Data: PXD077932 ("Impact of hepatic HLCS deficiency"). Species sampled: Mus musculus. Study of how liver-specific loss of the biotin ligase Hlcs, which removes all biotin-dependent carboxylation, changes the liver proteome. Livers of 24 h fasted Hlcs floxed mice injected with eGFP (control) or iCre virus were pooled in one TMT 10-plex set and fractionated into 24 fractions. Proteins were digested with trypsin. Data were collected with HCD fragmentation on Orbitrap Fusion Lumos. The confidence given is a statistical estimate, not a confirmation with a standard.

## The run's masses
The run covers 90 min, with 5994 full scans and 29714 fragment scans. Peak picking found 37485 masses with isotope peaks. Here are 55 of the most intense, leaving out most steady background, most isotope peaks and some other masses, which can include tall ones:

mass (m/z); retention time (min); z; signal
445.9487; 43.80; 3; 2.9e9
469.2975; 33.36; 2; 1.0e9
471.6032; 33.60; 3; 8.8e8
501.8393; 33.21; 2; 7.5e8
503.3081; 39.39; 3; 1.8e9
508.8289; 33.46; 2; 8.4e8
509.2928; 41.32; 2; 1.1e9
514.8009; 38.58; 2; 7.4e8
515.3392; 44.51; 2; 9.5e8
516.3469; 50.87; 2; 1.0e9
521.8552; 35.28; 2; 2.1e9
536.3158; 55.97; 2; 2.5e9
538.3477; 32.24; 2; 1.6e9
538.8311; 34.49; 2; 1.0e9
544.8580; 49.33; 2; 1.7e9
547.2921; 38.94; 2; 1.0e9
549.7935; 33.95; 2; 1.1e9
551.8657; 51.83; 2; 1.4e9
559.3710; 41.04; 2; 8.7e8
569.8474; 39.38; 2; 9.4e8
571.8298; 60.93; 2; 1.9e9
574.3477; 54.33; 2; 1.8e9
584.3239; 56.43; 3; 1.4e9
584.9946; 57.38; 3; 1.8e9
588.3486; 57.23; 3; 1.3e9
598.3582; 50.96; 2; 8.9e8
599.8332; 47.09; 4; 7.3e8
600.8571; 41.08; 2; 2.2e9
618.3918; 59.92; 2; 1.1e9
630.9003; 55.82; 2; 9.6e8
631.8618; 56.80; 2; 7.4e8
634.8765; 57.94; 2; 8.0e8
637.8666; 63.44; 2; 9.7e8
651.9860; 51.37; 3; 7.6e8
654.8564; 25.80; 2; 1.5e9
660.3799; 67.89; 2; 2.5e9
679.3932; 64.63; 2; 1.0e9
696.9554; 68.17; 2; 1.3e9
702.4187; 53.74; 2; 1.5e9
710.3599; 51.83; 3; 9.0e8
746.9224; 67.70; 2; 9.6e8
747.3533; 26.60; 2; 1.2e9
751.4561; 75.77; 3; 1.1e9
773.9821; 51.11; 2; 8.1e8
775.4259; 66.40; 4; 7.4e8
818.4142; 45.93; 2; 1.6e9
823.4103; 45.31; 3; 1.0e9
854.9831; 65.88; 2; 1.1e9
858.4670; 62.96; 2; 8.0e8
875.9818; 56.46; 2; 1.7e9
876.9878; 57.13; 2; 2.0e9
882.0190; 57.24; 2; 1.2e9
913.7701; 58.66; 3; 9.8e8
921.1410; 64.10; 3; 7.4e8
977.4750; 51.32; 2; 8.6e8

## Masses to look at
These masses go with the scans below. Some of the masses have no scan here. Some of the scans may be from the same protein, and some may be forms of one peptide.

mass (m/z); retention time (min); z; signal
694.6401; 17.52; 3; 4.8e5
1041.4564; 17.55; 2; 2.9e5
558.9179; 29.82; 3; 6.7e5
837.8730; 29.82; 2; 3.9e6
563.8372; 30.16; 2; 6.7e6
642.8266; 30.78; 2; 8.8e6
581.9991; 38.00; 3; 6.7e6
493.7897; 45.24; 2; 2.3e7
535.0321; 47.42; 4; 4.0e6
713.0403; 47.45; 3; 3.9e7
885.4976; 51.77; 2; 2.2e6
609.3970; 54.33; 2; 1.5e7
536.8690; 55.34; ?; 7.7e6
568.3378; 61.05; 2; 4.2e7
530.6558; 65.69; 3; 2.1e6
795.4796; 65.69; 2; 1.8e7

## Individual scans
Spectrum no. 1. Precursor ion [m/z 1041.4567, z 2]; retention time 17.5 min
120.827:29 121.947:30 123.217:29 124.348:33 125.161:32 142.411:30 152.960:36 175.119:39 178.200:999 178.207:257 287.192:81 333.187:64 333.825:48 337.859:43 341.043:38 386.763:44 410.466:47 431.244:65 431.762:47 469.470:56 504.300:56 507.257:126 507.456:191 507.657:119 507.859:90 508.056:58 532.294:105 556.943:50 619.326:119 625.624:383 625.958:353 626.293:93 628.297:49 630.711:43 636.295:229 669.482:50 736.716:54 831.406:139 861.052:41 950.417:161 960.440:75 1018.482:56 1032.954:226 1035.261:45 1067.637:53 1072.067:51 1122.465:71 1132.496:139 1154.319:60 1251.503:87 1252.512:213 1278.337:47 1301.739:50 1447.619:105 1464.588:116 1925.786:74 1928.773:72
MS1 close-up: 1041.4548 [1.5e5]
Fragment matches: 175.119 = y1 +R | 333.187 = y3 +SA | 636.295 = y6 +SSE | 950.417 = y9 +AQD | 1122.465 = y11 +GD | 1251.503 = y12 +E | 287.192 = b1 +[TMT6plex]-G | 431.244 = b3 +SG | 532.294 = b4 +T | 619.326 = b5 +S | 831.406 = b7 +PD | 960.440 = b8 +E | 1132.496 = b10 +GD | 504.300 = a4
Candidate sequences: {"[TMT6plex]-GSGTSPDEGDAQDSSESAR": "99%"}
From: Epiplakin (Eppk1, Q8R0W0)

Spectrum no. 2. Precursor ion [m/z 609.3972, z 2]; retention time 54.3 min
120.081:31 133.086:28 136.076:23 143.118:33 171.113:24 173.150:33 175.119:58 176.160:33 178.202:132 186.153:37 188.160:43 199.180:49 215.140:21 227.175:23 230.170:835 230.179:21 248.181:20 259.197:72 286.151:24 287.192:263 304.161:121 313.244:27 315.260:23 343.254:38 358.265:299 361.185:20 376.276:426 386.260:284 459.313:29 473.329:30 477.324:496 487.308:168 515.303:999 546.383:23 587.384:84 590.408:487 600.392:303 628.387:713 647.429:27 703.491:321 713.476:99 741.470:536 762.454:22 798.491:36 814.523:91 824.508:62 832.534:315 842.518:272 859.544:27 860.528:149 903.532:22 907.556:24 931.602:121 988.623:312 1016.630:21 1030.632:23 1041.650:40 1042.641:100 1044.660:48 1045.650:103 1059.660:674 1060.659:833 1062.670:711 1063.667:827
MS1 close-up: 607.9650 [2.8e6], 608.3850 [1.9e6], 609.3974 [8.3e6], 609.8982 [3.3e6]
Fragment matches: 376.276 = y1 +K[TMT6plex] | 477.324 = y2 +T | 590.408 = y3 +L | 703.491 = y4 +I | 832.534 = y5 +E | 931.602 = y6 +V | 287.192 = b1 +[TMT6plex]-G | 386.260 = b2 +V | 515.303 = b3 +E | 628.387 = b4 +I | 741.470 = b5 +L | 842.518 = b6 +T | 459.313 = y2-H2O | 814.523 = y5-H2O | 824.508 = b6-H2O | 259.197 = a1 | 358.265 = a2 | 487.308 = a3 | 713.476 = a5 | 600.392 = prec-H2O++ | 199.180 = internal IL-CO | 215.140 = internal LT | 227.175 = internal IL | 230.170 = intact tag
Candidate sequences: {"[TMT6plex]-GVEILTK[TMT6plex]": "99%"}
From: Methionine aminopeptidase 1D, mitochondrial (Metap1d, Q9CPW9)

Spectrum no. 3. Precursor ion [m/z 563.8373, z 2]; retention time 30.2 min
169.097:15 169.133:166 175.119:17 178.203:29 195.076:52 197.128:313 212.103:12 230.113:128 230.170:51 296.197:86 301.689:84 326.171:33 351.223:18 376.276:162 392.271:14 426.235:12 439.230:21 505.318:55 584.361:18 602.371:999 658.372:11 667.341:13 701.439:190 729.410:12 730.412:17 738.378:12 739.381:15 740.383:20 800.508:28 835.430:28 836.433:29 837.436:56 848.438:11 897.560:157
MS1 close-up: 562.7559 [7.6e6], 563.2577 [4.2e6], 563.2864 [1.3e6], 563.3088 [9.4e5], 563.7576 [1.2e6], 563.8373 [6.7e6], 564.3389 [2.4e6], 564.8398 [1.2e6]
Fragment matches: 376.276 = y1 +K[TMT6plex] | 505.318 = y2 +E | 602.371 = y3 +P | 701.439 = y4 +V | 351.223 = y4++ | 800.508 = y5 +V | 897.560 = y6 +P | 230.113 = b2 +TQ | 426.235 = b4 +PV | 584.361 = y3-H2O | 212.103 = b2-H2O | 169.133 = internal PV-CO | 197.128 = internal PV | 296.197 = internal PVV | 326.171 = internal VPE | 230.170 = intact tag
Candidate sequences: {"TQPVVPEK[TMT6plex]": "99%"}
From: WASH complex subunit 2 (Washc2, Q6PGL7)

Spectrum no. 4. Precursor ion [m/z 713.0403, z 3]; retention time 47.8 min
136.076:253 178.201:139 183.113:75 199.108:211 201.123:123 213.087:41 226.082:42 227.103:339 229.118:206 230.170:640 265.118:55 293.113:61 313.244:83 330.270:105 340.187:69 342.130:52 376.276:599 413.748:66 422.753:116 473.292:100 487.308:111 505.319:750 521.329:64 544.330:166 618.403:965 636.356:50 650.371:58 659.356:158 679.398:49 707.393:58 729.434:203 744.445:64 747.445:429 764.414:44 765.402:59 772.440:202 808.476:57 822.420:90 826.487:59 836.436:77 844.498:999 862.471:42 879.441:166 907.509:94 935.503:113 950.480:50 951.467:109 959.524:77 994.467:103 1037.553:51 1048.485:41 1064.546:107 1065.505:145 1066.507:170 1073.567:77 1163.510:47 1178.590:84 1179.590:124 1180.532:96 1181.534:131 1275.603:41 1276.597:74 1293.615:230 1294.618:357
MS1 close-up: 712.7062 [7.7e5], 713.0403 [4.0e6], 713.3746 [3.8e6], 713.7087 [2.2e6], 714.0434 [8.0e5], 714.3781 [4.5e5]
Fragment matches: 376.276 = y1 +K[TMT6plex] | 505.319 = y2 +E | 618.403 = y3 +L | 747.445 = y4 +E | 844.498 = y5 +P | 422.753 = y5++ | 959.524 = y6 +D | 1073.567 = y7 +N | 229.118 = b2 +LD | 772.440 = b5 +ADK[TMT6plex] | 935.503 = b6 +Y | 1064.546 = b7 +E | 1178.590 = b8 +N | 1293.615 = b9 +D | 487.308 = y2-H2O | 729.434 = y4-H2O | 826.487 = y5-H2O | 413.748 = y5-H2O++ | 1275.603 = b9-H2O | 1276.597 = b9-NH3 | 201.123 = a2 | 744.445 = a5 | 907.509 = a6 | 199.108 = internal PE-CO | 213.087 = internal DP | 227.103 = internal PE | 265.118 = internal YE-CO | 293.113 = internal YE | 340.187 = internal PEL | 342.130 = internal DPE | 473.292 = internal DK[TMT6plex] | 521.329 = internal K[TMT6plex]Y | 544.330 = internal ADK[TMT6plex] | 636.356 = internal DK[TMT6plex]Y | 650.371 = internal K[TMT6plex]YE | 659.356 = internal DADK[TMT6plex] | 707.393 = internal ADK[TMT6plex]Y | 764.414 = internal K[TMT6plex]YEN | 765.402 = internal DK[TMT6plex]YE | 136.076 = imm Y | 230.170 = intact tag | 1294.618 = b9 isotope
Candidate sequences: {"LDADK[TMT6plex]YENDPELEK[TMT6plex]": "99%"}
From: Acireductone dioxygenase (Adi1, Q99JT9)

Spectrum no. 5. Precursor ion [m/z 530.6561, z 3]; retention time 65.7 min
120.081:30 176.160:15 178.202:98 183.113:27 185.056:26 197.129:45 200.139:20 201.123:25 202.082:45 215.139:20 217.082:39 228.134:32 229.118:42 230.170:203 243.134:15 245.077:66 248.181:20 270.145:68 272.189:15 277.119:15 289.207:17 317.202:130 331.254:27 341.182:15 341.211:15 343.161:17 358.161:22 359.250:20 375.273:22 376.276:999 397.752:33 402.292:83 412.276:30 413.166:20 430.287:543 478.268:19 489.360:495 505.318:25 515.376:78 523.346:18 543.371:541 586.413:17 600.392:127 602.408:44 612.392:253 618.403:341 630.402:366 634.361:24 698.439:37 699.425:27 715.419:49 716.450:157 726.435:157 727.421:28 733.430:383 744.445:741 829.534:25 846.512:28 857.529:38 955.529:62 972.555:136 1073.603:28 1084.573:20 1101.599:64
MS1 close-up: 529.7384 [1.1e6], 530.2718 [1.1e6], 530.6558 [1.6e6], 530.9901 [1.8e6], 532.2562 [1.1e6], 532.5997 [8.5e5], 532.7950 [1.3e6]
Fragment matches: 376.276 = y1 +K[TMT6plex] | 489.360 = y2 +I | 618.403 = y3 +E | 733.430 = y4 +D | 846.512 = y5 +L | 317.202 = b1 +[TMT6plex]-S | 430.287 = b2 +L | 543.371 = b3 +L | 630.402 = b4 +S | 744.445 = b5 +N | 857.529 = b6 +L | 972.555 = b7 +D | 1101.599 = b8 +E | 359.250 = y1-NH3 | 600.392 = y3-H2O | 715.419 = y4-H2O | 412.276 = b2-H2O | 612.392 = b4-H2O | 726.435 = b5-H2O | 727.421 = b5-NH3 | 955.529 = b7-NH3 | 1084.573 = b8-NH3 | 289.207 = a1 | 402.292 = a2 | 515.376 = a3 | 602.408 = a4 | 716.450 = a5 | 829.534 = a6 | 1073.603 = a8 | 183.113 = internal LS-H2O | 200.139 = internal NL-CO | 201.123 = internal LS | 202.082 = internal SN | 215.139 = internal EI-CO | 217.082 = internal DE-CO | 228.134 = internal NL | 229.118 = internal LD | 243.134 = internal EI | 245.077 = internal DE | 343.161 = internal NLD | 358.161 = internal LDE | 230.170 = intact tag
Candidate sequences: {"[TMT6plex]-SLLSNLDEIK[TMT6plex]": "99%"}
From: Programmed cell death 6-interacting protein (Pdcd6ip, Q9WU78)

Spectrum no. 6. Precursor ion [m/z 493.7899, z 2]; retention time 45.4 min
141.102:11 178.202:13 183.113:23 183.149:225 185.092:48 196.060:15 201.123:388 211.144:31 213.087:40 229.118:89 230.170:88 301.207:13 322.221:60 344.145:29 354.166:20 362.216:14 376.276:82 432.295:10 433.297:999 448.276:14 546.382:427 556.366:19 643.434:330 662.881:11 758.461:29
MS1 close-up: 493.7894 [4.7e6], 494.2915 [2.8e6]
Fragment matches: 376.276 = y1 +K[TMT6plex] | 433.297 = y2 +G | 546.382 = y3 +I | 643.434 = y4 +P | 322.221 = y4++ | 758.461 = y5 +D | 229.118 = b2 +DL | 344.145 = b3 +D | 201.123 = a2 | 183.149 = internal PI-CO | 185.092 = internal DP-CO | 211.144 = internal PI | 213.087 = internal DP | 230.170 = intact tag
Candidate sequences: {"DLDPIGK[TMT6plex]": "98%"}
From: Programmed cell death 6-interacting protein (Pdcd6ip, Q9WU78)

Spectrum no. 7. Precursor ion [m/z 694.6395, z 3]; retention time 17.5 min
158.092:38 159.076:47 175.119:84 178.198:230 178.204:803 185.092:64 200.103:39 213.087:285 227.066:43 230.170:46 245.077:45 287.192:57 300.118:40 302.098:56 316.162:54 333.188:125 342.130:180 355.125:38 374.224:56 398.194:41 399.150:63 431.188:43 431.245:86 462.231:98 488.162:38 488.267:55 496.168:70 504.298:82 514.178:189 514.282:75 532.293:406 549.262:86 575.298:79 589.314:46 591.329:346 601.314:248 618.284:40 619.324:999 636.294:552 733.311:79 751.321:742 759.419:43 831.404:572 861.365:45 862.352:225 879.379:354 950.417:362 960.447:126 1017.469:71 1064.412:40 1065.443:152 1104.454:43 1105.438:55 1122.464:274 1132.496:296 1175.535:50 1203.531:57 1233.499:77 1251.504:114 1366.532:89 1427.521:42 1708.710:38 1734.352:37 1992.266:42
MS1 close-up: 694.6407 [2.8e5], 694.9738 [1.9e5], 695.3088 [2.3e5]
The same neutral mass as scan 1, at another charge and at about the same time. Shared peaks include scan 1's b8, b10, y1, y3, y6, y9, y11 and y12.
Fragment matches: 175.119 = y1 +R | 333.188 = y3 +SA | 462.231 = y4 +E | 549.262 = y5 +S | 636.294 = y6 +S | 751.321 = y7 +D | 879.379 = y8 +Q | 950.417 = y9 +A | 1065.443 = y10 +D | 1122.464 = y11 +G | 1251.504 = y12 +E | 1366.532 = y13 +D | 287.192 = b1 +[TMT6plex]-G | 374.224 = b2 +S | 431.245 = b3 +G | 532.293 = b4 +T | 619.324 = b5 +S | 831.404 = b7 +PD | 960.447 = b8 +E | 1017.469 = b9 +G | 1132.496 = b10 +D | 1203.531 = b11 +A | 158.092 = y1-NH3 | 316.162 = y3-NH3 | 618.284 = y6-H2O | 733.311 = y7-H2O | 861.365 = y8-H2O | 862.352 = y8-NH3 | 431.188 = y8-H2O++ | 1104.454 = y11-H2O | 1105.438 = y11-NH3 | 1233.499 = y12-H2O | 514.282 = b4-H2O | 601.314 = b5-H2O | 504.298 = a4 | 591.329 = a5 | 1175.535 = a11 | 159.076 = internal GT | 185.092 = internal SP | 200.103 = internal AQ | 213.087 = internal PD | 227.066 = internal DE-H2O | 245.077 = internal DE | 300.118 = internal SPD | 302.098 = internal DEG | 342.130 = internal PDE | 399.150 = internal PDEG | 514.178 = internal PDEGD | 230.170 = intact tag
Candidate sequences: {"[TMT6plex]-GSGTSPDEGDAQDSSESAR": "99%"}
From: Epiplakin (Eppk1, Q8R0W0)

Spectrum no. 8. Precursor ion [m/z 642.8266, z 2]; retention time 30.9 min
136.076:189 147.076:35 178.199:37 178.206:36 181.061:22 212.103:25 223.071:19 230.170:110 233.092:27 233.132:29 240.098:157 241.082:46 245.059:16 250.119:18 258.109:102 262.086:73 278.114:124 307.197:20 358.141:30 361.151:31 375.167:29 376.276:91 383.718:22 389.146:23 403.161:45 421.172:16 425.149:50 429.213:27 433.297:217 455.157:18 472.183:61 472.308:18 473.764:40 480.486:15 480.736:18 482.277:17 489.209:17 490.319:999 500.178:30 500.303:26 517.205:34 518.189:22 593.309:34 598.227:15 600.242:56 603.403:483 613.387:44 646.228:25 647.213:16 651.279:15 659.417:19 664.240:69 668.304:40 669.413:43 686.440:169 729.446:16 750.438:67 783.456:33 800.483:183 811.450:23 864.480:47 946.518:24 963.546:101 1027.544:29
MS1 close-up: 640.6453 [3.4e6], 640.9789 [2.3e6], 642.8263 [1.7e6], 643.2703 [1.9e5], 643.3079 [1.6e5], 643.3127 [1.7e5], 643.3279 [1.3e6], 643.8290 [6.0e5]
Fragment matches: 376.276 = y1 +K[TMT6plex] | 433.297 = y2 +G | 490.319 = y3 +G | 603.403 = y4 +L | 750.438 = y5 +M[Oxidation] | 864.480 = y6 +N | 1027.544 = y7 +Y | 258.109 = b2 +EQ | 421.172 = b3 +Y | 472.308 = y3-H2O | 686.440 = y5-CH4SO | 800.483 = y6-CH4SO | 963.546 = y7-CH4SO | 240.098 = b2-H2O | 241.082 = b2-NH3 | 403.161 = b3-H2O | 517.205 = b4-H2O | 518.189 = b4-NH3 | 664.240 = b5-H2O | 250.119 = internal YN-CO | 262.086 = internal NM[Oxidation] | 278.114 = internal YN | 375.167 = internal NM[Oxidation]L | 425.149 = internal YNM[Oxidation] | 136.076 = imm Y | 230.170 = intact tag
Candidate sequences: {"EQYNM[Oxidation]LGGK[TMT6plex]": "99%"}
From: Desmoglein-1 (DSG1, Q02413, Homo sapiens), a common contaminant

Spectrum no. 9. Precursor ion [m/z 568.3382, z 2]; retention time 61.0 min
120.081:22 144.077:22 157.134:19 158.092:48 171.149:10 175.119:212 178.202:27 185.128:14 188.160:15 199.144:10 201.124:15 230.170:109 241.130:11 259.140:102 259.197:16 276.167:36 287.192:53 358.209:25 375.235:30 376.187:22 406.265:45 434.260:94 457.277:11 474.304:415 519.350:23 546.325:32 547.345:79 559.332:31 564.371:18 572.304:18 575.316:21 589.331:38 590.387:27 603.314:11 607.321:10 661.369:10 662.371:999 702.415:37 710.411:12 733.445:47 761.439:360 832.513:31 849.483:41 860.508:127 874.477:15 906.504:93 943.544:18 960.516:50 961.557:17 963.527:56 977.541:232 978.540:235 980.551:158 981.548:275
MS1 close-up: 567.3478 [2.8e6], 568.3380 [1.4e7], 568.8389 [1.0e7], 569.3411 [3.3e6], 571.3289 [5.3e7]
Fragment matches: 175.119 = y1 +R | 276.167 = y2 +T | 375.235 = y3 +V | 474.304 = y4 +V | 589.331 = y5 +D | 702.415 = y6 +L | 849.483 = y7 +F | 287.192 = b1 +[TMT6plex]-G | 434.260 = b2 +F | 547.345 = b3 +L | 662.371 = b4 +D | 761.439 = b5 +V | 860.508 = b6 +V | 961.557 = b7 +T | 158.092 = y1-NH3 | 259.140 = y2-NH3 | 358.209 = y3-NH3 | 457.277 = y4-NH3 | 572.304 = y5-NH3 | 943.544 = b7-H2O | 259.197 = a1 | 406.265 = a2 | 519.350 = a3 | 733.445 = a5 | 832.513 = a6 | 559.332 = prec-H2O++ | 171.149 = internal VV-CO | 199.144 = internal VV | 201.124 = internal VT | 376.187 = internal FLD | 120.081 = imm F | 230.170 = intact tag
Candidate sequences: {"[TMT6plex]-GFLDVVTR": "99%"}
From: UDP-N-acetylhexosamine pyrophosphorylase-like protein 1 (Uap1l1, Q3TW96)

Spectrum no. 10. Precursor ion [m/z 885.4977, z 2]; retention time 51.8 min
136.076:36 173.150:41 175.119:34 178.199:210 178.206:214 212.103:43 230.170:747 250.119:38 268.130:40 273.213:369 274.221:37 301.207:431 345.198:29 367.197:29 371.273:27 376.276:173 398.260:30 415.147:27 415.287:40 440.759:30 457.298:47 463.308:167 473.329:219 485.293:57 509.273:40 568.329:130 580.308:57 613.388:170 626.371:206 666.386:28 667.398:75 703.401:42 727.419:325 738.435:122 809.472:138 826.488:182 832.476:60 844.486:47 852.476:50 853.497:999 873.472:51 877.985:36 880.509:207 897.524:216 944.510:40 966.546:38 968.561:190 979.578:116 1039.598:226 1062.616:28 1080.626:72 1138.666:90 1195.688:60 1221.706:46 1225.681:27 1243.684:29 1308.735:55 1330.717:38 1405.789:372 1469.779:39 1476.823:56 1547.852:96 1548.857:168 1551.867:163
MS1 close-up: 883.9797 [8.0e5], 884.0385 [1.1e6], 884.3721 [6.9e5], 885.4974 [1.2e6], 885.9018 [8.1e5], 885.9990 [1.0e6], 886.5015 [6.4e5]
Fragment matches: 376.276 = y1 +K[TMT6plex] | 463.308 = y2 +S | 626.371 = y3 +Y | 727.419 = y4 +T | 826.488 = y5 +V | 897.524 = y6 +A | 968.561 = y7 +A | 1039.598 = y8 +A | 1138.666 = y9 +V | 1469.779 = y12 +PSM[Oxidation] | 301.207 = b1 +[TMT6plex]-A | 398.260 = b2 +P | 485.293 = b3 +S | 873.472 = b7 | 944.510 = b8 +A | 1221.706 = y10-CH4SO | 1308.735 = y11-CH4SO | 1405.789 = y12-CH4SO | 568.329 = b4-CH4SO | 667.398 = b5-CH4SO | 738.435 = b6-CH4SO | 809.472 = b7-CH4SO | 880.509 = b8-CH4SO | 979.578 = b9-CH4SO | 1080.626 = b10-CH4SO | 1243.684 = b11-CH4SO | 1330.717 = b12-CH4SO | 273.213 = a1 | 457.298 = a3 | 853.497 = prec-CH4SO++ | 136.076 = imm Y | 230.170 = intact tag
Candidate sequences: {"[TMT6plex]-APSM[Oxidation]VAAAVTYSK[TMT6plex]": "99%"}
From: ATP synthase F(0) complex subunit g, mitochondrial (Atp5mg, Q9CPQ8)

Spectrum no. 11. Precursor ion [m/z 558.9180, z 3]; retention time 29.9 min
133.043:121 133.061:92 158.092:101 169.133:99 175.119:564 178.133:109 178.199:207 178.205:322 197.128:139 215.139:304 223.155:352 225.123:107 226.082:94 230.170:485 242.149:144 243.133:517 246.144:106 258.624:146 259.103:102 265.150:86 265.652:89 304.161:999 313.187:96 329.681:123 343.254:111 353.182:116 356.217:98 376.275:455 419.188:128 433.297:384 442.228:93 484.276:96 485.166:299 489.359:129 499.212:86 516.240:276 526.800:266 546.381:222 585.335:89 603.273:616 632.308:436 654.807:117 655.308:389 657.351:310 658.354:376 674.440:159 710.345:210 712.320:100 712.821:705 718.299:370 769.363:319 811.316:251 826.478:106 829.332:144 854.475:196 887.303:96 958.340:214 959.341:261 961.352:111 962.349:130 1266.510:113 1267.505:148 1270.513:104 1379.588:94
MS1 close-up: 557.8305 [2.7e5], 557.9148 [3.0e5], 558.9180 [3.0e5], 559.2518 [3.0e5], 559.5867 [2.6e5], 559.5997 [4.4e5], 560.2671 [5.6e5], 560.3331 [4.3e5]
Fragment matches: 175.119 = y1 +R | 304.161 = y2 +E | 419.188 = y3 +D | 516.240 = y4 +P | 258.624 = y4++ | 603.273 = y5 +S | 718.299 = y6 +D | 243.133 = b2 +IE | 356.217 = b3 +L | 484.276 = b4 +Q | 158.092 = y1-NH3 | 499.212 = y4-NH3 | 829.332 = y7-NH3 | 225.123 = b2-H2O | 215.139 = a2 | 313.187 = internal LQA | 442.228 = internal ELQA | 133.043 = imm C(cam)
Candidate sequences: {"IELQAC[Carbamidomethyl]NQDSPDER": "99%"}
From: Insulin receptor (Insr, P15208)

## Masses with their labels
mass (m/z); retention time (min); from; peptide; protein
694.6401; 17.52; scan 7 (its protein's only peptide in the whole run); [TMT6plex]-GSGTSPDEGDAQDSSESAR; Eppk1 (rests on one peptide)
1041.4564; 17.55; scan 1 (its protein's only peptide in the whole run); [TMT6plex]-GSGTSPDEGDAQDSSESAR; Eppk1 (rests on one peptide)
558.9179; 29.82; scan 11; IELQAC[Carbamidomethyl]NQDSPDER; Insr
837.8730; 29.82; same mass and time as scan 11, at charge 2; IELQAC[Carbamidomethyl]NQDSPDER; Insr
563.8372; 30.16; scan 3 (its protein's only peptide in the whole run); TQPVVPEK[TMT6plex]; Washc2 (rests on one peptide)
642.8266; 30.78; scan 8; EQYNM[Oxidation]LGGK[TMT6plex]; DSG1 of Homo sapiens, a contaminant
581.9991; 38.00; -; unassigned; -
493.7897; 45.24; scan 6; DLDPIGK[TMT6plex]; Pdcd6ip
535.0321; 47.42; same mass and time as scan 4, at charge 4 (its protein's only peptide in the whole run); LDADK[TMT6plex]YENDPELEK[TMT6plex]; Adi1 (rests on one peptide)
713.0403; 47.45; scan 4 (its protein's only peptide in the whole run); LDADK[TMT6plex]YENDPELEK[TMT6plex]; Adi1 (rests on one peptide)
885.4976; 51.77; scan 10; [TMT6plex]-APSM[Oxidation]VAAAVTYSK[TMT6plex]; Atp5mg
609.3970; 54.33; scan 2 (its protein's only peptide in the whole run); [TMT6plex]-GVEILTK[TMT6plex]; Metap1d (rests on one peptide)
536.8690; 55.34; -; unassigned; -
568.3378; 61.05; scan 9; [TMT6plex]-GFLDVVTR; Uap1l1
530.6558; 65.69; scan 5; [TMT6plex]-SLLSNLDEIK[TMT6plex]; Pdcd6ip
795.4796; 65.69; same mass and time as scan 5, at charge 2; [TMT6plex]-SLLSNLDEIK[TMT6plex]; Pdcd6ip

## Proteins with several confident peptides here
- Scans 5 and 6: 2 peptides of Programmed cell death 6-interacting protein (Pdcd6ip, Q9WU78). These scans cover residues 328-334 and 554-563 of its 869 residues.